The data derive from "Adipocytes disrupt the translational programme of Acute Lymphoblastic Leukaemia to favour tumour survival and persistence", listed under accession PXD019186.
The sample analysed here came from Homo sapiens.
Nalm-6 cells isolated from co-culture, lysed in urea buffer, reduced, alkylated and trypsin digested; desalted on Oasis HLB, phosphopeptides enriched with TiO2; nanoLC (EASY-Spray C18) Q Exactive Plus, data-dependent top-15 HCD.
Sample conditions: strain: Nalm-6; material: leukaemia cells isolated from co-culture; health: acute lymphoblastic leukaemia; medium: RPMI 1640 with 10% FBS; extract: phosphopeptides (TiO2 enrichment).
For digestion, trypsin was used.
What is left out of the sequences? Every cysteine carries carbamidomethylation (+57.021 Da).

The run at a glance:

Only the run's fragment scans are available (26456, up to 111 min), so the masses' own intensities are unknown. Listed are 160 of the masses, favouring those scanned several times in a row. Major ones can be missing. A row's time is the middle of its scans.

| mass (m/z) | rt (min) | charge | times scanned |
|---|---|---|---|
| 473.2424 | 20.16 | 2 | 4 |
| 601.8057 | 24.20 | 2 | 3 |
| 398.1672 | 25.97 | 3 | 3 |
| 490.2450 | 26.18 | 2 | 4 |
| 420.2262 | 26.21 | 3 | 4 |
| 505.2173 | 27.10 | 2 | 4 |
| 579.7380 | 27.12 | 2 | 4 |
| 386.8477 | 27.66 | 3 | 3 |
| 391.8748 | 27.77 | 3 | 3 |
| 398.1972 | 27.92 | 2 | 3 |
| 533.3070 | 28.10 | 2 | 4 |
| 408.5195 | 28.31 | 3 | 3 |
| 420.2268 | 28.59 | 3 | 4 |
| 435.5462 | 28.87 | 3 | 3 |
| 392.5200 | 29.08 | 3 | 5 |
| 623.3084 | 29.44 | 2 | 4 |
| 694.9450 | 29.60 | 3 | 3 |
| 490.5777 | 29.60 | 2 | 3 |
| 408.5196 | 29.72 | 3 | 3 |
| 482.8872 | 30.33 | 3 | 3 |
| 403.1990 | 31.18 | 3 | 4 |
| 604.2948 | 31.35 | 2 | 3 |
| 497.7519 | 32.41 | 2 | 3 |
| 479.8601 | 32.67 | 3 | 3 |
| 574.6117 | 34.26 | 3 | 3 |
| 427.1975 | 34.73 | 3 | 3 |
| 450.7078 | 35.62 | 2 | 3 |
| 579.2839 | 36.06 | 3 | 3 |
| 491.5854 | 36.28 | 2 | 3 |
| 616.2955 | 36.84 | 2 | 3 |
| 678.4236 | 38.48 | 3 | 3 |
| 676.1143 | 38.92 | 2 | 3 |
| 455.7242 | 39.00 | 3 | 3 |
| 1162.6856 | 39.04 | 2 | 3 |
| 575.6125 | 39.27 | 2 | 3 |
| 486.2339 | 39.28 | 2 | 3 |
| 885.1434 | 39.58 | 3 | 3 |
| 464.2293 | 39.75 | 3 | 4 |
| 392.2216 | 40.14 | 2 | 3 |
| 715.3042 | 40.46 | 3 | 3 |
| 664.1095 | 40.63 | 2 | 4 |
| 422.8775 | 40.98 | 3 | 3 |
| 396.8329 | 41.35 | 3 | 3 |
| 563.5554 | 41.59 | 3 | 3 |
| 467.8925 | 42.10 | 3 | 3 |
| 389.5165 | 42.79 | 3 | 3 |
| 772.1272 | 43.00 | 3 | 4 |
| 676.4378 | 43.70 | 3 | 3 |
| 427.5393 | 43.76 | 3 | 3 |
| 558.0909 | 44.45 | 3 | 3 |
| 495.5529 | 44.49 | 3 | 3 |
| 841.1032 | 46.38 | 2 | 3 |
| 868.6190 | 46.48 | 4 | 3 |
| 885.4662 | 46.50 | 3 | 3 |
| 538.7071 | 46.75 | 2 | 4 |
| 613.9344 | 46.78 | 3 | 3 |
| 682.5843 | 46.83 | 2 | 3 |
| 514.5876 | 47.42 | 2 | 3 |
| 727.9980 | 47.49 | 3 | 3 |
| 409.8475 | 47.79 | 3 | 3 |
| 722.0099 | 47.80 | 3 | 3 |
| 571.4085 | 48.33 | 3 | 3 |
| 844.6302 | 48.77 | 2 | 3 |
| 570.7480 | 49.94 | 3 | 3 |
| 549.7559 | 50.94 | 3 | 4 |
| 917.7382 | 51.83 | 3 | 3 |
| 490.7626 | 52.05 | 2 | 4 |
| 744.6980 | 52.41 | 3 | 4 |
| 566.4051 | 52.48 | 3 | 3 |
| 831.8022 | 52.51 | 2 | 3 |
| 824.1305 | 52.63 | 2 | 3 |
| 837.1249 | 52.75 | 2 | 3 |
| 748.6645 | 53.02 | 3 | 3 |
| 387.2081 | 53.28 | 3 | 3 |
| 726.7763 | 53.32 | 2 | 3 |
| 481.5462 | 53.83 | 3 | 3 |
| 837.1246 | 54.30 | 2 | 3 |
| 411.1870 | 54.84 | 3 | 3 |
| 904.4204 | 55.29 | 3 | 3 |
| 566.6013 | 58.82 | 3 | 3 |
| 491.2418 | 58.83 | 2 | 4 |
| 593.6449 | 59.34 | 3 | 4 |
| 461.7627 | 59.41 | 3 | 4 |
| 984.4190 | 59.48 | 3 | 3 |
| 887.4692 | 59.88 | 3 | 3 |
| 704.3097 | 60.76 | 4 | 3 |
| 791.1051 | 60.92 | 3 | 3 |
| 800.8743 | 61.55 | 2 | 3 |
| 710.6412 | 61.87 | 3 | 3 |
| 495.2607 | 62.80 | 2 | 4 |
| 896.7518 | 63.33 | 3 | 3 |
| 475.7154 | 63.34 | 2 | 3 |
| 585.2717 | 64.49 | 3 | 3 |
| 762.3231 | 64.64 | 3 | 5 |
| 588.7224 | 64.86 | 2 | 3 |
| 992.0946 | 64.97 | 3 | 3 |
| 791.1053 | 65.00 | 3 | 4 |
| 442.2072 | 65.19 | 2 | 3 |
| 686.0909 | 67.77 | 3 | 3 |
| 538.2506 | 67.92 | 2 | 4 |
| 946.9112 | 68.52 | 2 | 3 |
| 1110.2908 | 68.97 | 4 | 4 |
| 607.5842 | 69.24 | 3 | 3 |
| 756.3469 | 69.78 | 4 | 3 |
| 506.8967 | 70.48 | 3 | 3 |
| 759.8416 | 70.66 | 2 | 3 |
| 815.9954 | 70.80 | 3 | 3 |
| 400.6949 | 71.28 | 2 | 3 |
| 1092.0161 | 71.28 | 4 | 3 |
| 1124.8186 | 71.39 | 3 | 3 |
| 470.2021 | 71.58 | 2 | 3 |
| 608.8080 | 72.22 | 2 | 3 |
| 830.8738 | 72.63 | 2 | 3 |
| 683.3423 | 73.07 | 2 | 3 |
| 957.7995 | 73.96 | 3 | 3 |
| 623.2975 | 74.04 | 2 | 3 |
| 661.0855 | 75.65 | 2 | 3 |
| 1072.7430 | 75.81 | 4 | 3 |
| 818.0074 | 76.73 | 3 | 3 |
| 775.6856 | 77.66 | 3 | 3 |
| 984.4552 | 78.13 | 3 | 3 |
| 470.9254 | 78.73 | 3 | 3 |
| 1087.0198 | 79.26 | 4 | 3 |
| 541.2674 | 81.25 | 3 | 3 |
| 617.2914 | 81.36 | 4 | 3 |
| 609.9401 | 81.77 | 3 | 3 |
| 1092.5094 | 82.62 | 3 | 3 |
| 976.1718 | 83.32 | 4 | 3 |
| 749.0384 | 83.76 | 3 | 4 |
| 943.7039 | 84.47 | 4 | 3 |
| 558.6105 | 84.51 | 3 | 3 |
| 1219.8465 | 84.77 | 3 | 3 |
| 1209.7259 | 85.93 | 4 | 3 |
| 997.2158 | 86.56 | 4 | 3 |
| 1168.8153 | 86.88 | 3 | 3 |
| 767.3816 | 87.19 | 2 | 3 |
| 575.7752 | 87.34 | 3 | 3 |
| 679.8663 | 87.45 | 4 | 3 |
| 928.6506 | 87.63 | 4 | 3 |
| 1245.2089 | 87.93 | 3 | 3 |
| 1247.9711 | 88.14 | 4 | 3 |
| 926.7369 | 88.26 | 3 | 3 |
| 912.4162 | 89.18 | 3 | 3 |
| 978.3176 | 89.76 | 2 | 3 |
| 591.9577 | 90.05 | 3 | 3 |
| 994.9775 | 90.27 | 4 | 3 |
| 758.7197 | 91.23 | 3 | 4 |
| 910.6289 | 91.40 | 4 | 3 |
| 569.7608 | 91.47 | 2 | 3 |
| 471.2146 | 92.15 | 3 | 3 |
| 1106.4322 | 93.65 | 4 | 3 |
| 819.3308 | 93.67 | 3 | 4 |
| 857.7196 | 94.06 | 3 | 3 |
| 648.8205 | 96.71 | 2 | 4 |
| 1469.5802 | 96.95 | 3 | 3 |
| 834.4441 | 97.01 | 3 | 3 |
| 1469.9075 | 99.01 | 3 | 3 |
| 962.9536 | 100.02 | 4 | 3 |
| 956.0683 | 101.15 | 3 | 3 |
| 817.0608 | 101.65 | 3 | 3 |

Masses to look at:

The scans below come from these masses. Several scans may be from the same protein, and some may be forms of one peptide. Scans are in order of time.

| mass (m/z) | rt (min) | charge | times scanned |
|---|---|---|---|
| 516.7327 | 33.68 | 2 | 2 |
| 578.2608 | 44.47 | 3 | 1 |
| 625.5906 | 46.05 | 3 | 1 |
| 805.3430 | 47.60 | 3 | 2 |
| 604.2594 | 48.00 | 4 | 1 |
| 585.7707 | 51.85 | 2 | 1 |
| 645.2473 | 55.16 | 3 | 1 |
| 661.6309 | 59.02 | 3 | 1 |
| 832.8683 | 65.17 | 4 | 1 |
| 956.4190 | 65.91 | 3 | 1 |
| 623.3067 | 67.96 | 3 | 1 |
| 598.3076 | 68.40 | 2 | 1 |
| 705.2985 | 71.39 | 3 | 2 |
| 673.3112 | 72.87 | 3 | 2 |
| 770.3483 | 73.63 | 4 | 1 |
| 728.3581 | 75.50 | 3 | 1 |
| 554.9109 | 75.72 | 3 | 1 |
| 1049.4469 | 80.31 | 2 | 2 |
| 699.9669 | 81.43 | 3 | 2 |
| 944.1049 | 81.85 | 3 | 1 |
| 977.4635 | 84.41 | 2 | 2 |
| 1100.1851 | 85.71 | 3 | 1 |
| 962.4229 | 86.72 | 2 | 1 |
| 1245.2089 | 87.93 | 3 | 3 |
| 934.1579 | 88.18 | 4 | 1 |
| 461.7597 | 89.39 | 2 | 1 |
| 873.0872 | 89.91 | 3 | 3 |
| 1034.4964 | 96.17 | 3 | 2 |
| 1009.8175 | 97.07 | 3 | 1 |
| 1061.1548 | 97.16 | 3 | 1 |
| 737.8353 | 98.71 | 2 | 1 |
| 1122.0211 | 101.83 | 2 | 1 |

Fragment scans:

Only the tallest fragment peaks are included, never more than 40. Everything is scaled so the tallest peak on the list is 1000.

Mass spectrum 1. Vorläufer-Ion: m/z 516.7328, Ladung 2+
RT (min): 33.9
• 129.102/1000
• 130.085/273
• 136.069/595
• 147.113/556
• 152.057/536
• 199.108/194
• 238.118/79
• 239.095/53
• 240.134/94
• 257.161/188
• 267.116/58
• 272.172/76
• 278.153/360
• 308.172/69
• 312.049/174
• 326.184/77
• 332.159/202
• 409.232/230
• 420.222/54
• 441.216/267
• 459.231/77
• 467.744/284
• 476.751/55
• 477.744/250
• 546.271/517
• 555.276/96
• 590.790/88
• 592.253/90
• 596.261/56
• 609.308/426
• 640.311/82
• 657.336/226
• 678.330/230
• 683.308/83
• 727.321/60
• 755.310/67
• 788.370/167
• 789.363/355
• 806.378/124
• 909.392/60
Assignments:
129.10 → y(1)-H2O
130.09 → y(1)-NH3
147.11 → y(1)
240.13 → b(2)-NH3
257.16 → b(2)
278.15 → y(2)
326.18 → b(3)-H3PO4
332.16 → int. PAY
441.22 → y(3)
467.74 → p-H3PO4^2
592.25 → b(5)
609.31 → y(5)
657.34 → b(6)-H3PO4
678.33 → y(6)-H3PO4
727.32 → a(6)
755.31 → b(6)
788.37 → b(7)-H3PO4
Suggested sequence: KQS[Phospho]PAYMK (prob. 0.99)

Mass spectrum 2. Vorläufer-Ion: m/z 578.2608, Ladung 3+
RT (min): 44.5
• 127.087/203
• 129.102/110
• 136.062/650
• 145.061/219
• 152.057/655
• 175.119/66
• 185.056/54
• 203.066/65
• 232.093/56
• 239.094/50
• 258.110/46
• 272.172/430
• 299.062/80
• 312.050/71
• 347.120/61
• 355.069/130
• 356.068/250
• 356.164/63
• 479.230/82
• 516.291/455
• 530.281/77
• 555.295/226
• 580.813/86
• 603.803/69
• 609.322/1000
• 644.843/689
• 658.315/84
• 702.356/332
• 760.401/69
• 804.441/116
Assignments:
145.06 → b(2)
175.12 → y(1)
185.06 → int. SD-H2O
203.07 → int. SD
232.09 → b(3)
258.11 → int. AGE
272.17 → y(2)
347.12 → b(4)
516.29 → y(10)-H3PO4^2
580.81 → y(11)-H3PO4^2
609.32 → y(12)-H3PO4^2
644.84 → y(13)-H3PO4^2
658.32 → y(12)^2
702.36 → y(14)-H3PO4^2
804.44 → y(8)-H3PO4
Suggested sequence: SGSDAGEARPPTPAS[Phospho]PR (prob. 0.80); or SGSDAGEARPPT[Phospho]PASPR (prob. 0.15)

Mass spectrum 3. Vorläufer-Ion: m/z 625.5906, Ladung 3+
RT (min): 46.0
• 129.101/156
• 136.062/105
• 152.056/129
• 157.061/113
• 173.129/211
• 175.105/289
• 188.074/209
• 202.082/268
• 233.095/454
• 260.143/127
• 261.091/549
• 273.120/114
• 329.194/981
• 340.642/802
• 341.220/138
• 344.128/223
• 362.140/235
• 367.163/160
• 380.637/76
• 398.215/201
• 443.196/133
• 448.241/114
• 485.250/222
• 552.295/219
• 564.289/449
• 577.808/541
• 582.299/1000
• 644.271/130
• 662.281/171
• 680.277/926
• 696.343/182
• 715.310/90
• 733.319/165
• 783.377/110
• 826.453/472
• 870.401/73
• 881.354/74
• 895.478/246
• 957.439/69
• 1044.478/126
Assignments:
202.08 → int. SN
233.10 → a(2)
261.09 → b(2)
273.12 → int. SNA
329.19 → y(3)
340.64 → y(6)^2
344.13 → b(3)-H2O
362.14 → b(3)
398.22 → y(4)-H3PO4
443.20 → b(4)-H2O
485.25 → y(5)-H3PO4
582.30 → y(6)-H3PO4
644.27 → b(6)-H2O
662.28 → b(6)
680.28 → y(6)
696.34 → y(7)-H3PO4
715.31 → b(7)-H2O
733.32 → b(7)
783.38 → y(8)-H3PO4
870.40 → y(9)-H3PO4
881.35 → y(8)
957.44 → y(10)-H3PO4
1044.48 → y(11)-H3PO4
Suggested sequence: METVSNASSSSNPSS[Phospho]PGR (prob. 0.95)

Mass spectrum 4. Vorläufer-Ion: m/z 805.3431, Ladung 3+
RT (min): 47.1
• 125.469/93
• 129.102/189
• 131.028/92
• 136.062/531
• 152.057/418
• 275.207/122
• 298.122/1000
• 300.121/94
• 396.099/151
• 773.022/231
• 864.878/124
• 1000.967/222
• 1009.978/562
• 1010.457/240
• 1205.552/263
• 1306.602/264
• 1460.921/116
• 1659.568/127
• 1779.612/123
Assignments:
129.10 → y(1)-H2O
275.21 → y(2)
298.12 → b(3)-H3PO4
396.10 → b(3)
1000.97 → y(19)-H2O^2
1009.98 → y(19)^2
1205.55 → y(11)
1306.60 → y(12)
Suggested sequence: S[Phospho]PMSTNSSVHTGSDVEQDAEKK (prob. 0.50)

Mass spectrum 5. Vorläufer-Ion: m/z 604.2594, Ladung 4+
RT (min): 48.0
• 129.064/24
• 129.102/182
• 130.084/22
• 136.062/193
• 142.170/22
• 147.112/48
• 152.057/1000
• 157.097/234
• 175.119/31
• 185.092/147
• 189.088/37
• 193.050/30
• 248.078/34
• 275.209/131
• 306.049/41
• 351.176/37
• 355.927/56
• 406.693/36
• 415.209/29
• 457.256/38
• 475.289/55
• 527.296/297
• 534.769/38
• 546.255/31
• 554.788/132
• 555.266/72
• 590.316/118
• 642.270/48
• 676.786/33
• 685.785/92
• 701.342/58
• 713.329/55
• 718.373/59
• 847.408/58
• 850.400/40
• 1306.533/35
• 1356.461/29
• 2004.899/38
Assignments:
129.10 → y(1)-H2O
130.08 → y(1)-NH3
147.11 → y(1)
157.10 → a(2)
185.09 → b(2)
275.21 → y(2)
351.18 → y(6)-NH3^2
415.21 → y(7)-H2O^2
475.29 → y(4)
590.32 → y(5)
685.79 → b(14)-H3PO4^2
701.34 → y(6)-NH3
713.33 → y(13)-H3PO4^2
718.37 → y(6)
Suggested sequence: SPMSTNSSVHTGS[Phospho]DVEQDAEKK (prob. 0.30); or SPMSTNSSVHT[Phospho]GSDVEQDAEKK (prob. 0.25); or SPMS[Phospho]TNSSVHTGSDVEQDAEKK (prob. 0.10); or SPMSTNS[Phospho]SVHTGSDVEQDAEKK (prob. 0.10)

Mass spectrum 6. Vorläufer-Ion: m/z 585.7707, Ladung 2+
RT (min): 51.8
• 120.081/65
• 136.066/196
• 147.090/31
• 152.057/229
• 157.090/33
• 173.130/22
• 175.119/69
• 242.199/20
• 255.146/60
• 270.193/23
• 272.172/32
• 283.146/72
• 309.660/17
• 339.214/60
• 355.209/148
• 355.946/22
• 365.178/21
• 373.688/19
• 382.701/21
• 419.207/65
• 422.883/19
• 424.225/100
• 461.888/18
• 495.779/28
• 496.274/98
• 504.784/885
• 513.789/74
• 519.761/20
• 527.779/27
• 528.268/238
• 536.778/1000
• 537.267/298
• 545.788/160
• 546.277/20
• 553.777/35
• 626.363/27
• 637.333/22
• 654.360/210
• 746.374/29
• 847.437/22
Assignments:
175.12 → y(1)
242.20 → a(2)
255.15 → y(2)-NH3
270.19 → b(2)
272.17 → y(2)
339.21 → b(3)-H3PO4
355.21 → y(3)-CH4SO
419.21 → y(3)
536.78 → p-H3PO4^2
654.36 → b(6)-H3PO4
Suggested sequence: RIS[Phospho]LSDM[Oxidation]PR (prob. 0.50); or RISLS[Phospho]DM[Oxidation]PR (prob. 0.50)

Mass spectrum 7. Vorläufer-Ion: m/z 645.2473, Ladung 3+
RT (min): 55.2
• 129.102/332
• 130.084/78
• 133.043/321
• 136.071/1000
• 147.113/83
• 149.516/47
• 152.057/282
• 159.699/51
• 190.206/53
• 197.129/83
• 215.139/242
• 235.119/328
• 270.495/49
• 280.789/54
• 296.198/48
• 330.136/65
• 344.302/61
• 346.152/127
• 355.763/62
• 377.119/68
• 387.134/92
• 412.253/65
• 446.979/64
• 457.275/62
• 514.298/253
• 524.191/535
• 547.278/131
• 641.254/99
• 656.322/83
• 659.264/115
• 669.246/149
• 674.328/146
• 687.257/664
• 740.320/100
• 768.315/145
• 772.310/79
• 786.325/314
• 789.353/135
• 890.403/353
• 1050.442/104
Assignments:
129.10 → y(1)-H2O
130.08 → y(1)-NH3
133.04 → imm C(cam)
147.11 → y(1)
235.12 → b(2)
346.15 → b(3)-H2O
387.13 → int. PEC
457.28 → y(4)-H3PO4
514.30 → y(5)-H3PO4
524.19 → b(4)
659.26 → a(5)
669.25 → b(5)-H2O
674.33 → y(6)-H3PO4
687.26 → b(5)
768.32 → b(6)-H2O
772.31 → y(6)
786.33 → b(6)
789.35 → y(7)-H3PO4
890.40 → y(8)-H3PO4
1050.44 → y(9)-H3PO4
Suggested sequence: HPECYVCTDCGT[Phospho]NLK (prob. 0.99)

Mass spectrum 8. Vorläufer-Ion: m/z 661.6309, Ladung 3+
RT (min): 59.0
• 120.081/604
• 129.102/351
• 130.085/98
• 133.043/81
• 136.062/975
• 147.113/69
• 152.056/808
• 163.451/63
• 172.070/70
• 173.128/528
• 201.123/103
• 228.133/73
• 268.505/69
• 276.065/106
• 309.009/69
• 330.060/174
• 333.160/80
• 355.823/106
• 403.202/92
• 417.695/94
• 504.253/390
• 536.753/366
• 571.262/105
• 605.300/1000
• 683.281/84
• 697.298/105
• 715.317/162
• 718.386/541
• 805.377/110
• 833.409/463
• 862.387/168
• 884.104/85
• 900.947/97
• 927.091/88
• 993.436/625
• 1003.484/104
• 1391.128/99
Assignments:
120.08 → imm F
133.04 → imm C(cam)
276.07 → int. CD
403.20 → y(3)
504.25 → y(4)
571.26 → b(5)
605.30 → y(5)
697.30 → b(7)-H2O
715.32 → b(7)
718.39 → y(6)
833.41 → y(7)
862.39 → b(8)
993.44 → y(8)
Suggested sequence: FSHQASGFQCDLTTNNR (prob. 0.99)

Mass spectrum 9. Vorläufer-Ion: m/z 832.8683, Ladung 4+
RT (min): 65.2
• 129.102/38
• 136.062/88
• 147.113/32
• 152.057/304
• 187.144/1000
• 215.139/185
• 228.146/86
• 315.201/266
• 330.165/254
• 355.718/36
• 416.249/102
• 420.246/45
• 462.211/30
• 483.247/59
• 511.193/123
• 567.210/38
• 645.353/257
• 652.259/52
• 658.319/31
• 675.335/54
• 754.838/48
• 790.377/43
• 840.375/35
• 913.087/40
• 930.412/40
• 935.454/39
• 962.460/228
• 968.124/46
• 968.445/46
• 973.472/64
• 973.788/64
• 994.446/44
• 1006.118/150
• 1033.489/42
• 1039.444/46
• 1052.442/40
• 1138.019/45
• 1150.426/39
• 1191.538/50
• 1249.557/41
Assignments:
129.10 → y(1)-H2O
147.11 → y(1)
187.14 → a(2)
215.14 → b(2)
315.20 → y(3)-H2O
330.17 → b(3)
420.25 → y(4)
645.35 → y(6)
Suggested sequence: TIDLGAAAHYTGDKAS[Phospho]PDQNASTHT[Phospho]PQSSVK (prob. 0.15); or TIDLGAAAHYTGDKAS[Phospho]PDQNAS[Phospho]THTPQSSVK (prob. 0.10); or TIDLGAAAHYTGDKAS[Phospho]PDQNAST[Phospho]HTPQSSVK (prob. 0.05)

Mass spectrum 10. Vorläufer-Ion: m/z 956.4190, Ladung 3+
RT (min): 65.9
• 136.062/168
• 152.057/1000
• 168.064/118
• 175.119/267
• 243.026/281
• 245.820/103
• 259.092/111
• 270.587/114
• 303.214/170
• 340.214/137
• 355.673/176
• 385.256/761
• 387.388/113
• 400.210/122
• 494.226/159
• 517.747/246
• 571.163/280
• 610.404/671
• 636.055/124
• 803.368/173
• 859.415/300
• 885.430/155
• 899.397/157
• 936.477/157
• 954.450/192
Assignments:
175.12 → y(1)
259.09 → b(2)
340.21 → y(6)-H3PO4^2
385.26 → y(3)
517.75 → y(8)^2
610.40 → y(5)
954.45 → b(9)
Suggested sequence: EEASLLSHSPGTSNQS[Phospho]QPCS[Phospho]PKPIR (prob. 0.20); or EEASLLSHS[Phospho]PGTSNQSQPCS[Phospho]PKPIR (prob. 0.20); or EEASLLSHSPGTS[Phospho]NQSQPCS[Phospho]PKPIR (prob. 0.15); or EEAS[Phospho]LLSHSPGTSNQSQPCS[Phospho]PKPIR (prob. 0.10)

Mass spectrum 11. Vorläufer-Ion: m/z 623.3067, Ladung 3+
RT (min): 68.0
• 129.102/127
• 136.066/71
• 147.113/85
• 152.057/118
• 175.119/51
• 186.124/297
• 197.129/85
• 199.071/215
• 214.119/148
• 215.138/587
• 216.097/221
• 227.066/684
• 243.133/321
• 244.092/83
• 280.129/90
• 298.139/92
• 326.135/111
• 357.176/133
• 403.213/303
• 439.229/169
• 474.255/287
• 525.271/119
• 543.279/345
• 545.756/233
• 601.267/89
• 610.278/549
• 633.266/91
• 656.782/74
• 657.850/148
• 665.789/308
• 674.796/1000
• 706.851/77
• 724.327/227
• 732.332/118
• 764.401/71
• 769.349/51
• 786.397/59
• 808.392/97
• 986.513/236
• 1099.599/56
Assignments:
129.10 → y(1)-H2O
147.11 → y(1)
215.14 → a(2)
243.13 → b(2)
357.18 → b(3)
474.26 → y(4)
525.27 → b(5)-H2O
543.28 → b(5)
657.85 → y(12)-H3PO4^2
764.40 → y(14)-H3PO4^2
769.35 → y(6)
786.40 → y(7)-H3PO4
986.51 → y(9)-H3PO4
1099.60 → y(10)-H3PO4
Suggested sequence: LENVSQLSLDKS[Phospho]PTEK (prob. 0.99)

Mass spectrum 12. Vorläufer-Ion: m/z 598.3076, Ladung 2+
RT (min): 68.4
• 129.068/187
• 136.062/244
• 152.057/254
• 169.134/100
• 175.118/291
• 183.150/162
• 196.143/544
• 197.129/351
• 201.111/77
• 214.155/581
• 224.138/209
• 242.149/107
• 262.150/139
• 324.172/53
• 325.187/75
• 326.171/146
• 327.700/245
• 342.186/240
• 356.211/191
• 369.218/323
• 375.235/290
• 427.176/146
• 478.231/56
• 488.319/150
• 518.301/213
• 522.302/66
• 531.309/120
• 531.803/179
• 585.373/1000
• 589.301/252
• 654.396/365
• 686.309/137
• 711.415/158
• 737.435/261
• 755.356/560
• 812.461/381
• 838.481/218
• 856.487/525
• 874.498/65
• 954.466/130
Assignments:
175.12 → y(1)
214.16 → a(2)
224.14 → b(2)-H2O
242.15 → b(2)
325.19 → b(3)-H2O
326.17 → b(3)-NH3
327.70 → y(6)-H3PO4^2
375.24 → y(3)
488.32 → y(4)
585.37 → y(5)
589.30 → p-H2O^2
654.40 → y(6)-H3PO4
856.49 → y(8)-H3PO4
954.47 → y(8)
Suggested sequence: QITTS[Phospho]PITVR (prob. 0.99)

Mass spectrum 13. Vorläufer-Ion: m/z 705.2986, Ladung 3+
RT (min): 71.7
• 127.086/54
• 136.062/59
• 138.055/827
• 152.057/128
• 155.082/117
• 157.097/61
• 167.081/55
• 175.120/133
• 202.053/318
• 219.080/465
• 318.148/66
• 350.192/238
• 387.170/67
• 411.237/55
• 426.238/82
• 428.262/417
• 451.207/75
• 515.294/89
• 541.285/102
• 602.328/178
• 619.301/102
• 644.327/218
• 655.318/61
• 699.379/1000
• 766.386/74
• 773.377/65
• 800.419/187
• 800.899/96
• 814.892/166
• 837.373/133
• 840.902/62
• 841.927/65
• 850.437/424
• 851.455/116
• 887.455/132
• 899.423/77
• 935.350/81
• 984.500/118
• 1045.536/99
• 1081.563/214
Assignments:
155.08 → b(2)-CH4SO
157.10 → int. GV
175.12 → y(1)
219.08 → b(2)
318.15 → b(3)
350.19 → y(7)^2
387.17 → b(4)-H3PO4
411.24 → y(4)-NH3
428.26 → y(4)
515.29 → y(5)
541.29 → y(11)^2
602.33 → y(6)
644.33 → y(13)-H3PO4^2
699.38 → y(7)
766.39 → y(15)-H3PO4^2
800.42 → y(8)
887.46 → y(9)
899.42 → y(17)-H3PO4^2
935.35 → b(8)-H3PO4
1081.56 → y(11)
Suggested sequence: AM[Oxidation]VS[Phospho]PFHS[Phospho]PPSTPSSPGVR (prob. 0.99)

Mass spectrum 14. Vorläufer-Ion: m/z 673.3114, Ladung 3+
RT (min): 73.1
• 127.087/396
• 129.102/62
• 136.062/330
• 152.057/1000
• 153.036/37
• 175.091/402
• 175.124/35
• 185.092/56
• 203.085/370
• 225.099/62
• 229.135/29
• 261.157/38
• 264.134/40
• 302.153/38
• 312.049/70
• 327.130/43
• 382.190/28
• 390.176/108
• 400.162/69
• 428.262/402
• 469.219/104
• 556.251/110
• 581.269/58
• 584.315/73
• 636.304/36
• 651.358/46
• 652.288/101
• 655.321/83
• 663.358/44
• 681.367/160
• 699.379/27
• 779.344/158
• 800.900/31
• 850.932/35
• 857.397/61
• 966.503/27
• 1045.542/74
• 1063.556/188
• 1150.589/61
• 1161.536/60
Assignments:
175.09 → a(2)
185.09 → int. SP
203.09 → b(2)
225.10 → int. HS
302.15 → b(3)
382.19 → int. PFH
390.18 → y(7)^2
428.26 → y(4)
469.22 → int. SPFH
581.27 → y(11)^2
584.32 → y(6)-H3PO4
681.37 → y(7)-H3PO4
779.34 → y(7)
857.40 → b(8)
966.50 → y(10)-H3PO4
1063.56 → y(11)-H3PO4
1150.59 → y(12)-H3PO4
1161.54 → y(11)
Suggested sequence: AMVSPFHSPPSTPSS[Phospho]PGVR (prob. 0.75); or AMVSPFHSPPSTPS[Phospho]SPGVR (prob. 0.15)

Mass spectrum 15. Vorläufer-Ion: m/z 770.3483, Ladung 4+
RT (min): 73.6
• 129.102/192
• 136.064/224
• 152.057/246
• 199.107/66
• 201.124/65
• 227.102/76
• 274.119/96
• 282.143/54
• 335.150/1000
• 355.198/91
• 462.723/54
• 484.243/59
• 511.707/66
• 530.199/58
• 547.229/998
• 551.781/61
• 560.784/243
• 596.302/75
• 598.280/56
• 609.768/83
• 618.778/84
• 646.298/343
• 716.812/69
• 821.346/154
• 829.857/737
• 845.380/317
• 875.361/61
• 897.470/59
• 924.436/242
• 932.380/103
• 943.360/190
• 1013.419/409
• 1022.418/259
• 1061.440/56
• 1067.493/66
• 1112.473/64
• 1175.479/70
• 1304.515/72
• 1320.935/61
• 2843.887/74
Assignments:
199.11 → int. PE-CO
201.12 → int. LS
227.10 → int. PE
274.12 → y(4)^2
335.15 → y(2)
355.20 → int. PEK
462.72 → b(9)-H3PO4^2
484.24 → int. PEKE
511.71 → b(9)^2
530.20 → y(4)-NH3
547.23 → y(4)
598.28 → int. PEKEN
609.77 → b(11)-H2O^2
618.78 → b(11)^2
646.30 → y(5)
716.81 → y(12)^2
821.35 → y(14)-NH3^2
829.86 → y(14)^2
875.36 → y(7)
924.44 → b(9)-H3PO4
932.38 → y(8)
1022.42 → b(9)
1061.44 → y(9)
1175.48 → y(10)
1304.52 → y(11)
Suggested sequence: LTHS[Phospho]LSTSDITAIPEKENEGNDVPDCR (prob. 0.35); or LTHSLS[Phospho]TSDITAIPEKENEGNDVPDCR (prob. 0.20); or LT[Phospho]HSLSTSDITAIPEKENEGNDVPDCR (prob. 0.15); or LTHSLST[Phospho]SDITAIPEKENEGNDVPDCR (prob. 0.10)

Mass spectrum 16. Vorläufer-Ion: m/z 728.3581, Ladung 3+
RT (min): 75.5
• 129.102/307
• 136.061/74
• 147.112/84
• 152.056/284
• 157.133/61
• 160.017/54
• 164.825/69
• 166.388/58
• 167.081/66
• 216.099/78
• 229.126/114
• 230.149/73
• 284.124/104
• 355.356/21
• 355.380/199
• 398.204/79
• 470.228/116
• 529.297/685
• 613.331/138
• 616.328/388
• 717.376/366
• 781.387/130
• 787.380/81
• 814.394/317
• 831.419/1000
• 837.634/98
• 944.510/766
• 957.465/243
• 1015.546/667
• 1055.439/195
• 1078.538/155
Assignments:
129.10 → y(1)-H2O
147.11 → y(1)
216.10 → int. NT
230.15 → b(2)
284.12 → int. PDA
529.30 → y(5)
613.33 → b(6)-H3PO4
616.33 → y(6)
717.38 → y(7)
814.39 → y(8)-NH3
831.42 → y(8)
944.51 → y(9)
957.47 → b(9)-H3PO4
1015.55 → y(10)
1055.44 → b(9)
Suggested sequence: TKS[Phospho]NSLSEQLAINTSPDAVK (prob. 0.40); or TKSNS[Phospho]LSEQLAINTSPDAVK (prob. 0.35); or TKSNSLS[Phospho]EQLAINTSPDAVK (prob. 0.20)

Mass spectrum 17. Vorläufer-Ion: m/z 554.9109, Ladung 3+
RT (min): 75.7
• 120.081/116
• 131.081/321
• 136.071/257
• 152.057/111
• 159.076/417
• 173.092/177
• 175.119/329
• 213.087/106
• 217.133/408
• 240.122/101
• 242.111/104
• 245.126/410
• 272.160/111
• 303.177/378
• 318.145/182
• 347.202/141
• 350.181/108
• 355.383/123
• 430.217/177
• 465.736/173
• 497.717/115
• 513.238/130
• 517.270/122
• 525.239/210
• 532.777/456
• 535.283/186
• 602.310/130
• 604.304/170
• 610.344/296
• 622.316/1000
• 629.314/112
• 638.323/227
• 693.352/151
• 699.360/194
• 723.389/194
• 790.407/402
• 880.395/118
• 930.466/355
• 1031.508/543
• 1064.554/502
Assignments:
120.08 → imm F
131.08 → a(2)
159.08 → b(2)
173.09 → int. TA
175.12 → y(1)
217.13 → int. PF-CO
245.13 → int. PF
347.20 → y(3)
430.22 → y(9)-H3PO4^2
465.74 → y(10)-H3PO4^2
517.27 → y(5)-H2O
535.28 → y(5)
604.30 → y(6)-H2O
622.32 → y(6)
638.32 → y(13)-H3PO4^2
693.35 → y(7)
790.41 → y(8)
930.47 → y(10)-H3PO4
1031.51 → y(11)-H3PO4
Suggested sequence: SAMPFTAS[Phospho]PASSTTAR (prob. 0.99)

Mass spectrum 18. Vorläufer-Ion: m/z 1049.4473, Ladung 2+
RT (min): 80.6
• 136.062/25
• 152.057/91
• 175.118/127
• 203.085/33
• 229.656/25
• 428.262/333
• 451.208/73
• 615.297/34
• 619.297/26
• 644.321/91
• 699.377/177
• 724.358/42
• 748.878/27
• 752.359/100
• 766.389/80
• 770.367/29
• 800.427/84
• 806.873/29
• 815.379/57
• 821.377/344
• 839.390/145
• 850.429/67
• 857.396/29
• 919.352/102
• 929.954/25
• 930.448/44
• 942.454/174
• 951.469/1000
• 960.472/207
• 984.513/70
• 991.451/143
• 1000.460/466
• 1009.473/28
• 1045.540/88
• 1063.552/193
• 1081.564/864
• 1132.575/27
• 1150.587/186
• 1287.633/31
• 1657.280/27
Against scan 13, this peptide measures about 15.99 Da lighter. The peaks in common include scan 13's y(1), y(4), y(7), y(8) and y(11). Shifted by that mass: scan 13's b(2) to 203.09.
Assignments:
175.12 → y(1)
203.09 → b(2)
428.26 → y(4)
615.30 → b(6)-H3PO4
644.32 → y(13)-H3PO4^2
699.38 → y(7)
752.36 → b(7)-H3PO4
766.39 → y(15)-H3PO4^2
800.43 → y(8)
815.38 → y(15)^2
919.35 → b(8)-H3PO4
984.51 → y(10)
1000.46 → p-H3PO4^2
1063.55 → y(11)-H2O
1081.56 → y(11)
1150.59 → y(12)-H3PO4
1287.63 → y(13)-H3PO4
Suggested sequence: AMVS[Phospho]PFHS[Phospho]PPSTPSSPGVR (prob. 0.99)

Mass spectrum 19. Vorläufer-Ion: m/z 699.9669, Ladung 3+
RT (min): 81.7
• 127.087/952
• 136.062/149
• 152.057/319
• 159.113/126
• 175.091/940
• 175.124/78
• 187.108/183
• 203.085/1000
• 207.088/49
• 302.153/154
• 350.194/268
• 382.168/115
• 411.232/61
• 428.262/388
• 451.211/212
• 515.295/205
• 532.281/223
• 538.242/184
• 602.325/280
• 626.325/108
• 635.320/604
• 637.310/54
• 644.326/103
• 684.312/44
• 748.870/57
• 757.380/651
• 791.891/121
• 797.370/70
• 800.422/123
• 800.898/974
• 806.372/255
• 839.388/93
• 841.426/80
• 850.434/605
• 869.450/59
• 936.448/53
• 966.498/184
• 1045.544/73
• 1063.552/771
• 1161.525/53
The same neutral mass as scan 18, in a different charge state. A modification may sit on another residue here, which would move the fragments between the two sites. Recurring here: that scan's b(2), y(4) and y(8).
Assignments:
159.11 → int. VS-CO
175.09 → a(2)
187.11 → int. VS
203.09 → b(2)
302.15 → b(3)
350.19 → y(7)^2
411.23 → y(4)-NH3
428.26 → y(4)
515.30 → y(5)
532.28 → y(11)-H3PO4^2
602.33 → y(6)
684.31 → y(13)-H3PO4^2
800.42 → y(8)
806.37 → y(15)-H3PO4^2
839.39 → b(8)-H3PO4
869.45 → y(9)-H3PO4
936.45 → b(9)-H3PO4
966.50 → y(10)-H3PO4
1063.55 → y(11)-H3PO4
1161.53 → y(11)
Suggested sequence: AMVSPFHS[Phospho]PPS[Phospho]TPSSPGVR (prob. 0.80); or AMVS[Phospho]PFHSPPS[Phospho]TPSSPGVR (prob. 0.15)

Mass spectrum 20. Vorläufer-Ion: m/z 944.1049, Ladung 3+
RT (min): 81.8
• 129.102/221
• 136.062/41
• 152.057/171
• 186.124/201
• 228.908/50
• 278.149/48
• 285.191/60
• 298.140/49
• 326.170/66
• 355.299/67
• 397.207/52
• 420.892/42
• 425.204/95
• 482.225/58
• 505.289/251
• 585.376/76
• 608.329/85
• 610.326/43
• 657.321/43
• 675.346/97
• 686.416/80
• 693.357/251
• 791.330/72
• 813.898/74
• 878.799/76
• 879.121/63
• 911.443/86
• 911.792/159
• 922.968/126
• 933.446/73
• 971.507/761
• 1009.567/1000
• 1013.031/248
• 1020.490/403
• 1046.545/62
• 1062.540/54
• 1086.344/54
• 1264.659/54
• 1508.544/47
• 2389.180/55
Assignments:
186.12 → y(3)-H2O^2
285.19 → int. VGK
298.14 → a(3)
397.21 → a(4)
425.20 → b(4)
482.23 → b(5)
505.29 → y(9)^2
585.38 → y(5)
608.33 → y(11)-H3PO4^2
610.33 → b(6)
657.32 → y(11)^2
686.42 → y(6)
693.36 → b(7)-H3PO4
791.33 → b(7)
911.44 → p-H3PO4^3
922.97 → y(18)-H3PO4^2
971.51 → y(19)-H3PO4^2
1009.57 → y(9)
1020.49 → y(19)^2
Suggested sequence: [Gln->pyro-Glu]-QDVVGKT[Phospho]PPSTTVGSHS[Phospho]PPETPVLTR (prob. 0.90)

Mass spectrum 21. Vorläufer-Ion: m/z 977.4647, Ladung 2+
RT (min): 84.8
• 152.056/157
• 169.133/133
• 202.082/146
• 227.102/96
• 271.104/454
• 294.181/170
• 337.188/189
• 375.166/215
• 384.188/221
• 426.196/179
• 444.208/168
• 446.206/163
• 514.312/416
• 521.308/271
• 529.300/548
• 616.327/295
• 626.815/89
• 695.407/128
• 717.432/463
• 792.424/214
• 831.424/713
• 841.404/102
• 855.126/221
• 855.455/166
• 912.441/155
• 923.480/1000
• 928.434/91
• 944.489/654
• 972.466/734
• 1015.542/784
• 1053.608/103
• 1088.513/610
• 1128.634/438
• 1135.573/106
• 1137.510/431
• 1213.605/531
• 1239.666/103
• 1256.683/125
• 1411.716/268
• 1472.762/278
Assignments:
202.08 → b(2)
271.10 → b(3)-H3PO4
384.19 → b(4)-H3PO4
529.30 → y(5)
616.33 → y(6)
831.42 → y(8)
841.40 → b(8)-H3PO4
912.44 → b(9)-H3PO4
944.49 → y(9)
1015.54 → y(10)
1128.63 → y(11)
1239.67 → y(12)-NH3
1256.68 → y(12)
1472.76 → y(14)
Suggested sequence: SNS[Phospho]LSEQLAINTSPDAVK (prob. 0.90); or S[Phospho]NSLSEQLAINTSPDAVK (prob. 0.10)

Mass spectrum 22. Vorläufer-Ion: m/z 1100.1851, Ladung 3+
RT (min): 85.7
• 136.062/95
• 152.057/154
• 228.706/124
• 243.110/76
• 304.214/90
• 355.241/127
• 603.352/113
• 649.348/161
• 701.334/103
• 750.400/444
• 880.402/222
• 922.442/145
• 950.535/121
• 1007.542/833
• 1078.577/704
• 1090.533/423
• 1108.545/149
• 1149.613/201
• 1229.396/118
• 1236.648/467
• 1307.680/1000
Assignments:
243.11 → b(2)
649.35 → y(6)
750.40 → y(7)
922.44 → b(8)
1007.54 → y(10)
1078.58 → y(11)
1090.53 → b(10)-H2O
1108.55 → b(10)
1149.61 → y(12)
1236.65 → y(13)
1307.68 → y(14)
Suggested sequence: NQENVSHLSVSSAS[Phospho]PTSSVASAAGSITSSSLQK (prob. 0.55); or NQENVSHLSVSSASPTS[Phospho]SVASAAGSITSSSLQK (prob. 0.10); or NQENVSHLSVSS[Phospho]ASPTSSVASAAGSITSSSLQK (prob. 0.05); or NQENVSHLSVSSASPT[Phospho]SSVASAAGSITSSSLQK (prob. 0.05)

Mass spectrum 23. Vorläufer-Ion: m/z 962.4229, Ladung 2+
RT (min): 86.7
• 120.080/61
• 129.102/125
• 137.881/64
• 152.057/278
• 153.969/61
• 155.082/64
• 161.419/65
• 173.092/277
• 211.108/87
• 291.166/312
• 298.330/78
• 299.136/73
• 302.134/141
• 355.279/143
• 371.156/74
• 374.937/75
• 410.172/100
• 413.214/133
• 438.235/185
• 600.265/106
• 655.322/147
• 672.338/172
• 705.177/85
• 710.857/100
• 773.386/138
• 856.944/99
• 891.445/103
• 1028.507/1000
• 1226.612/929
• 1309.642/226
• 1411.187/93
Assignments:
120.08 → imm F
129.10 → y(1)-H2O
155.08 → b(2)-H2O
173.09 → b(2)
291.17 → y(3)
302.13 → b(3)
371.16 → b(4)-H2O
438.24 → y(4)
600.27 → b(6)-H3PO4
655.32 → y(13)-H3PO4^2
672.34 → y(6)
773.39 → y(7)
1028.51 → y(10)
1226.61 → y(12)
1309.64 → y(13)-H3PO4
Suggested sequence: TAESQT[Phospho]PTPSATSFFSGK (prob. 0.90); or TAES[Phospho]QTPTPSATSFFSGK (prob. 0.05)

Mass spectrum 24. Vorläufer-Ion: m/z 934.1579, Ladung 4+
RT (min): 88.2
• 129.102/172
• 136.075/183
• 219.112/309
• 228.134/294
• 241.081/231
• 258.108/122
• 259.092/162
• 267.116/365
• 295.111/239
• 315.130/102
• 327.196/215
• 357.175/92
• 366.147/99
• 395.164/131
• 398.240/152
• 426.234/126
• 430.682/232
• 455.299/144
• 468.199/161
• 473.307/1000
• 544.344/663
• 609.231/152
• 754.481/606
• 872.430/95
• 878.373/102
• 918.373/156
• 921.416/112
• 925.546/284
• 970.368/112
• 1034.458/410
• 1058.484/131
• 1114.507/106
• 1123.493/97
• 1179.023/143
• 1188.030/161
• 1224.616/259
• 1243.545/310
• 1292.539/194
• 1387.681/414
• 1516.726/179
Assignments:
129.10 → y(1)-H2O
136.08 → imm Y
228.13 → int. VQ
241.08 → int. EE-H2O
258.11 → int. QE
259.09 → int. EE
267.12 → a(2)
295.11 → b(2)
315.13 → int. AEN
357.18 → int. VQE
366.15 → b(3)
398.24 → int. APTK
426.23 → int. PTAGV
455.30 → y(4)-H2O
473.31 → y(4)
544.34 → y(5)
609.23 → b(5)
754.48 → y(7)
872.43 → y(16)-H3PO4^2
878.37 → b(8)
918.37 → b(9)-NH3
921.42 → y(16)^2
925.55 → y(9)
1034.46 → b(10)
1123.49 → y(30)^3
1188.03 → y(21)-H3PO4^2
1224.62 → y(12)-H3PO4
1292.54 → y(22)-NH3^2
1387.68 → y(13)-H3PO4
1516.73 → y(14)-H3PO4
Suggested sequence: YMAENPTAGVVQEEEEDNLEYDS[Phospho]DGNPIAPTKK (prob. 0.90)

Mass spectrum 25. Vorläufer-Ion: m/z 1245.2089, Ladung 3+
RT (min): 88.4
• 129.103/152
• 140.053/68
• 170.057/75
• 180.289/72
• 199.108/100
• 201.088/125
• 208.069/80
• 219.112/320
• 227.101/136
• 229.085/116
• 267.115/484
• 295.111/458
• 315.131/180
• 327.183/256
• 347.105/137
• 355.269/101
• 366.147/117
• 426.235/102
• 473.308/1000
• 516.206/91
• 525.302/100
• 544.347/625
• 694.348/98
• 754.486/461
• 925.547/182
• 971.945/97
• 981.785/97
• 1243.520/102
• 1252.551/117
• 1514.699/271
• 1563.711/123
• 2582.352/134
The same neutral mass as scan 24, at another charge and at about the same time. Recurring here: that scan's b(2), b(3), y(4), y(5), y(7) and y(9).
Assignments:
129.10 → y(1)-H2O
199.11 → int. PT
201.09 → int. AE
267.12 → a(2)
295.11 → b(2)
315.13 → int. AEN
366.15 → b(3)
426.24 → int. PTAGV
473.31 → y(4)
525.30 → int. PTAGVV
544.35 → y(5)
694.35 → y(13)-H3PO4^2
754.49 → y(7)
925.55 → y(9)
Suggested sequence: YMAENPTAGVVQEEEEDNLEYDS[Phospho]DGNPIAPTKK (prob. 0.80); or YMAENPT[Phospho]AGVVQEEEEDNLEYDSDGNPIAPTKK (prob. 0.05)

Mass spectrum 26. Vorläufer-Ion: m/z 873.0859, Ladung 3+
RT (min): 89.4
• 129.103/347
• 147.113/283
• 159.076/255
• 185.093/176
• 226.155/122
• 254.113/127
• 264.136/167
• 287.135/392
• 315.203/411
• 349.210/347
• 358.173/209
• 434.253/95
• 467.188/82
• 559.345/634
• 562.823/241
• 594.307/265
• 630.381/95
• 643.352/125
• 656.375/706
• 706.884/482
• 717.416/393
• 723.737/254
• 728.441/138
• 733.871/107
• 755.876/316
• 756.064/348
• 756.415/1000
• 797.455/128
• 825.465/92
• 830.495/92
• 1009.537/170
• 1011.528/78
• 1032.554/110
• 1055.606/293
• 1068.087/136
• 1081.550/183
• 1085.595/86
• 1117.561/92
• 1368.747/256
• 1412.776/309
Assignments:
129.10 → y(1)-H2O
147.11 → y(1)
159.08 → b(2)
226.16 → int. PK
287.14 → b(3)
349.21 → y(3)
358.17 → b(4)
559.35 → y(5)
562.82 → y(11)-H3PO4^2
630.38 → y(6)
717.42 → y(7)
733.87 → y(13)^2
797.46 → y(15)-H3PO4^2
830.50 → y(8)
1009.54 → y(19)-H3PO4^2
1055.61 → y(10)
1081.55 → y(21)-H3PO4^2
1368.75 → y(13)-H3PO4
Suggested sequence: TGQAGSLSGS[Phospho]PKPFS[Phospho]PQLSAPITTK (prob. 0.55); or TGQAGSLS[Phospho]GSPKPFS[Phospho]PQLSAPITTK (prob. 0.30); or TGQAGS[Phospho]LSGSPKPFS[Phospho]PQLSAPITTK (prob. 0.10)

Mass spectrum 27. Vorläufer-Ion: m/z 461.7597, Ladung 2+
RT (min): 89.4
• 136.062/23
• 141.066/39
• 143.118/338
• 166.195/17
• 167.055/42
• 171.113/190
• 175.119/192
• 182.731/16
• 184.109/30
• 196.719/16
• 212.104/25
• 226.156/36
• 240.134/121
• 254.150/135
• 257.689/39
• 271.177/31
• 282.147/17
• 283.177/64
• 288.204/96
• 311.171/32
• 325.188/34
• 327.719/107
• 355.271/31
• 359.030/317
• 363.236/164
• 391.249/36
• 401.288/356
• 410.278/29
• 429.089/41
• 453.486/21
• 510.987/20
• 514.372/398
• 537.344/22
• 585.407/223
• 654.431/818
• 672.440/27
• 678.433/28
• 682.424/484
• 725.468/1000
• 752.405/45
Assignments:
143.12 → a(2)
171.11 → b(2)
175.12 → y(1)
240.13 → b(3)-H3PO4
257.69 → y(4)^2
271.18 → y(2)-NH3
288.20 → y(2)
311.17 → b(4)-H3PO4
327.72 → y(6)-H3PO4^2
401.29 → y(3)
514.37 → y(4)
537.34 → b(6)-H3PO4
585.41 → y(5)
654.43 → y(6)-H3PO4
752.41 → y(6)
Suggested sequence: LGS[Phospho]ALLIR (prob. 0.99)

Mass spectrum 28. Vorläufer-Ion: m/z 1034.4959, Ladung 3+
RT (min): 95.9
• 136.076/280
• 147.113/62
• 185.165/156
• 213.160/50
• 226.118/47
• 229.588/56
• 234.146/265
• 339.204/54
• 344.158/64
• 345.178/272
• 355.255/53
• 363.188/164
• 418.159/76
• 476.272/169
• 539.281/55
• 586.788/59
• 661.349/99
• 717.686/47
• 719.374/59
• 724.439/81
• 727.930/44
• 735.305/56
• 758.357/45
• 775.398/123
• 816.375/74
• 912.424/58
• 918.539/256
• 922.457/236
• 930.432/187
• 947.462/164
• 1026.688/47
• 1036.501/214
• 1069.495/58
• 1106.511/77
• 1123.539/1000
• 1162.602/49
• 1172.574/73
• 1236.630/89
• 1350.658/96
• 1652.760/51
Assignments:
136.08 → imm Y
147.11 → y(1)
185.17 → a(2)
213.16 → b(2)
226.12 → int. PAG
234.15 → y(2)
339.20 → int. PAGL
344.16 → int. TNQ
345.18 → y(3)-H2O
363.19 → y(3)
418.16 → int. SSEN
476.27 → y(4)
539.28 → b(5)-NH3
661.35 → y(6)
719.37 → b(6)
758.36 → y(7)-NH3
775.40 → y(7)
922.46 → y(8)
930.43 → b(8)-NH3
947.46 → b(8)
1036.50 → y(9)
1069.50 → y(20)-NH3^2
1106.51 → y(10)-NH3
1123.54 → y(10)
1172.57 → b(11)
1236.63 → y(11)
1350.66 → y(12)
Suggested sequence: VITNQYNNPAGLYSSENISNFNNALESK (prob. 0.99)

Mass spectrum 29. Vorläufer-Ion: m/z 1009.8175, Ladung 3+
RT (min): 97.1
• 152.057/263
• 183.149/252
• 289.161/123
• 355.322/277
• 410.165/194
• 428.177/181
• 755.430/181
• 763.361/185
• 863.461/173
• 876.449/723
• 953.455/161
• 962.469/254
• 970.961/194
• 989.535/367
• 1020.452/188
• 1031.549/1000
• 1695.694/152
Assignments:
289.16 → y(2)
763.36 → b(7)
863.46 → y(8)
876.45 → b(8)
970.96 → y(21)-H3PO4^2
989.54 → b(9)
1031.55 → y(10)
Suggested sequence: SFGDKDLILPN[Deamidated]GGT[Phospho]PAGTSSPASSSSLLNR (prob. 0.40); or SFGDKDLILPNGGTPAGTSS[Phospho]PASSSSLLNR via the M+1 peak (prob. 0.10); or SFGDKDLILPNGGT[Phospho]PAGTSSPASSSSLLNR via the M+1 peak (prob. 0.05)

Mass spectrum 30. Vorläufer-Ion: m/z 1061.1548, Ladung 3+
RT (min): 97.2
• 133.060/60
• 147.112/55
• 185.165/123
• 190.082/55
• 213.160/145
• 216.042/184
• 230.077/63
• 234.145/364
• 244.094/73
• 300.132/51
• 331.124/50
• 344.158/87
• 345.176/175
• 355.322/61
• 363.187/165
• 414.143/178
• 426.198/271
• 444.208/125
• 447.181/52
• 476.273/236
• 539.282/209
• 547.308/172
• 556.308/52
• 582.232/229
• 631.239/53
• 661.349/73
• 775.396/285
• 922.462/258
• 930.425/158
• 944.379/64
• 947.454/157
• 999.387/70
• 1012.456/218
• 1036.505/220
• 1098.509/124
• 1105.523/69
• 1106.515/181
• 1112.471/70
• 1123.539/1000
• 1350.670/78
Against scan 28, this peptide measures about 79.98 Da heavier. Recurring here: scan 28's y(3), y(4), y(6), y(7), y(8), y(9), y(10) and y(12).
Assignments:
147.11 → y(1)
185.17 → a(2)
213.16 → b(2)
234.15 → y(2)
244.09 → int. EN
300.13 → int. NNA
331.12 → int. SEN
344.16 → int. TNQ
345.18 → y(3)-H2O
363.19 → y(3)
444.21 → int. SENI
476.27 → y(4)
539.28 → b(5)-NH3
547.31 → y(5)
556.31 → b(5)
661.35 → y(6)
775.40 → y(7)
922.46 → y(8)
930.43 → b(8)-NH3
947.45 → b(8)
1036.51 → y(9)
1098.51 → b(10)-NH3
1105.52 → y(10)-H2O
1106.52 → y(10)-NH3
1123.54 → y(10)
1350.67 → y(12)
Suggested sequence: VITNQYNNPAGLYS[Phospho]SENISNFNNALESK (prob. 0.55); or VITNQYNNPAGLYSS[Phospho]ENISNFNNALESK (prob. 0.35); or VITNQYNNPAGLY[Phospho]SSENISNFNNALESK (prob. 0.05)

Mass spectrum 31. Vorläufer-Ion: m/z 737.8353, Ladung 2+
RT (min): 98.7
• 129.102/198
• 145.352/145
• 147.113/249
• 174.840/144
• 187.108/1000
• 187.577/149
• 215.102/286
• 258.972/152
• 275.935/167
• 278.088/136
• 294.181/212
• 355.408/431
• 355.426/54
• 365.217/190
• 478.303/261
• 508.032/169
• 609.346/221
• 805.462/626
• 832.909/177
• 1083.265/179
Assignments:
129.10 → y(1)-H2O
147.11 → y(1)
187.11 → a(2)
215.10 → b(2)
294.18 → y(2)
365.22 → y(3)
478.30 → y(4)
609.35 → y(5)
805.46 → y(7)
Suggested sequence: DVNSSS[Phospho]PVMLAFK (prob. 0.55); or DVNS[Phospho]SSPVMLAFK (prob. 0.25); or DVNSS[Phospho]SPVMLAFK (prob. 0.20)

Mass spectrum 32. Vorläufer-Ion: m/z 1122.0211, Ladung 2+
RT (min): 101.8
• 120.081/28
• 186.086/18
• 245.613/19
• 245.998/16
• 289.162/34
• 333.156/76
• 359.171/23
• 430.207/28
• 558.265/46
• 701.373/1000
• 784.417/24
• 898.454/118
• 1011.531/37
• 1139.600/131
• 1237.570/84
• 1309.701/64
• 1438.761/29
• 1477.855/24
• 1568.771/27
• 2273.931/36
Assignments:
120.08 → imm F
186.09 → int. GQ
289.16 → y(2)
333.16 → b(3)
430.21 → int. PAFN
558.27 → b(6)-H2O
701.37 → y(6)
784.42 → y(7)-H3PO4
898.45 → y(9)-H3PO4
1011.53 → y(10)-H3PO4
1139.60 → y(12)-H3PO4
1237.57 → y(12)
1309.70 → y(14)-H3PO4
1438.76 → y(15)-H3PO4
Suggested sequence: FGQAATMEGIGAIGGT[Phospho]PPAFNR (prob. 0.90)

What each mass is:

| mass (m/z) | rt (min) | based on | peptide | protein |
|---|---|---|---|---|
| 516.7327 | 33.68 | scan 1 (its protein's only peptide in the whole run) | KQS[Phospho]PAYMK | IKZF2 (rests on one peptide) |
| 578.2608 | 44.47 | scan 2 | SGSDAGEARPPTPAS[Phospho]PR (site uncertain) | SIPA1 |
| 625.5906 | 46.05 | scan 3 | METVSNASSSSNPSS[Phospho]PGR | PDS5B |
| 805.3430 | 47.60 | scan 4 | S[Phospho]PMSTNSSVHTGSDVEQDAEKK (only a guess) | ZMYND8, if the peptide is right |
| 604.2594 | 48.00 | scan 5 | SPMSTNSSVHTGS[Phospho]DVEQDAEKK (only a guess) | ZMYND8, if the peptide is right |
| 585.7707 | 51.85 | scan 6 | RIS[Phospho]LSDM[Oxidation]PR (site uncertain) | ZMYND8 |
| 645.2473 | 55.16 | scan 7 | HPECYVCTDCGT[Phospho]NLK | PDLIM1 |
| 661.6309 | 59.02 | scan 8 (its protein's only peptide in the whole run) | FSHQASGFQCDLTTNNR | MTPAP (rests on one peptide) |
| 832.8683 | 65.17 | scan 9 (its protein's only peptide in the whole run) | TIDLGAAAHYTGDKAS[Phospho]PDQNASTHT[Phospho]PQSSVK (only a guess) | CLINT1, if the peptide is right (rests on one peptide) |
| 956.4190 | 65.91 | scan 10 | EEASLLSHSPGTSNQS[Phospho]QPCS[Phospho]PKPIR (only a guess) | PCIF1, if the peptide is right |
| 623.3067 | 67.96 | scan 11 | LENVSQLSLDKS[Phospho]PTEK | PARG |
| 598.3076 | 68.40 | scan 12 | QITTS[Phospho]PITVR | LATS1 |
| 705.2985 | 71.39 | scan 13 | AM[Oxidation]VS[Phospho]PFHS[Phospho]PPSTPSSPGVR | RCSD1 |
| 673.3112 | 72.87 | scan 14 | AMVSPFHSPPSTPSS[Phospho]PGVR (site uncertain) | RCSD1 |
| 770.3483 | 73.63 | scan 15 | LTHS[Phospho]LSTSDITAIPEKENEGNDVPDCR (site uncertain) | MDM4 |
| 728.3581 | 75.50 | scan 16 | TKS[Phospho]NSLSEQLAINTSPDAVK (site uncertain) | FKBP15 |
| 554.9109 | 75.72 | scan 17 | SAMPFTAS[Phospho]PASSTTAR | PDLIM1 |
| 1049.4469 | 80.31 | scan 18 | AMVS[Phospho]PFHS[Phospho]PPSTPSSPGVR | RCSD1 |
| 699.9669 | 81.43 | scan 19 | AMVSPFHS[Phospho]PPS[Phospho]TPSSPGVR (site uncertain) | RCSD1 |
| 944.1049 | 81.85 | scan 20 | [Gln->pyro-Glu]-QDVVGKT[Phospho]PPSTTVGSHS[Phospho]PPETPVLTR | ZMYND8 |
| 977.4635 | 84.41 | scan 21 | SNS[Phospho]LSEQLAINTSPDAVK (site uncertain) | FKBP15 |
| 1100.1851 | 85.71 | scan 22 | NQENVSHLSVSSAS[Phospho]PTSSVASAAGSITSSSLQK (uncertain) | MLLT10, if the peptide is right |
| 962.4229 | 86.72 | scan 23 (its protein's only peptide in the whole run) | TAESQT[Phospho]PTPSATSFFSGK (site uncertain) | ADAR (rests on one peptide) |
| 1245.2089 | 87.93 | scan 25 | YMAENPTAGVVQEEEEDNLEYDS[Phospho]DGNPIAPTKK (site uncertain) | DDX42 |
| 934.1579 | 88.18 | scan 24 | YMAENPTAGVVQEEEEDNLEYDS[Phospho]DGNPIAPTKK | DDX42 |
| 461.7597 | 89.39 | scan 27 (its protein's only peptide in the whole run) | LGS[Phospho]ALLIR | COL19A1 (rests on one peptide) |
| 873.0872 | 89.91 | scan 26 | TGQAGSLSGS[Phospho]PKPFS[Phospho]PQLSAPITTK (site uncertain) | ZMYND8 |
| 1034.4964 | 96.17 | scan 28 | VITNQYNNPAGLYSSENISNFNNALESK | PDLIM1 |
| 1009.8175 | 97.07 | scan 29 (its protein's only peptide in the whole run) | SFGDKDLILPN[Deamidated]GGT[Phospho]PAGTSSPASSSSLLNR (only a guess) | SNX30, if the peptide is right (rests on one peptide) |
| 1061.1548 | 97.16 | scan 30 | VITNQYNNPAGLYS[Phospho]SENISNFNNALESK (site uncertain) | PDLIM1 |
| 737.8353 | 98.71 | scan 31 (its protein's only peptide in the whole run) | DVNSSS[Phospho]PVMLAFK (site uncertain) | TSNAX (rests on one peptide) |
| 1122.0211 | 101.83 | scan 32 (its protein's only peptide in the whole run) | FGQAATMEGIGAIGGT[Phospho]PPAFNR | NONO (rests on one peptide) |

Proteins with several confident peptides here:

- Scans 6, 20 and 26: 3 peptides of MYND-type zinc finger-containing chromatin reader ZMYND8 (ZMYND8, Q9ULU4). These scans cover residues 423-431, 481-505 and 740-765 of its 1186 residues. Scans 4 and 5 may belong here too.
- Scans 7, 17, 28 and 30: 3 peptides of PDZ and LIM domain protein 1 (PDLIM1, O00151). These scans cover residues 123-166 and 280-294 of its 329 residues.
- Scans 16 and 21: 2 peptides of FK506-binding protein 15 (FKBP15, Q5T1M5). These scans cover residues 342-361 of its 1219 residues.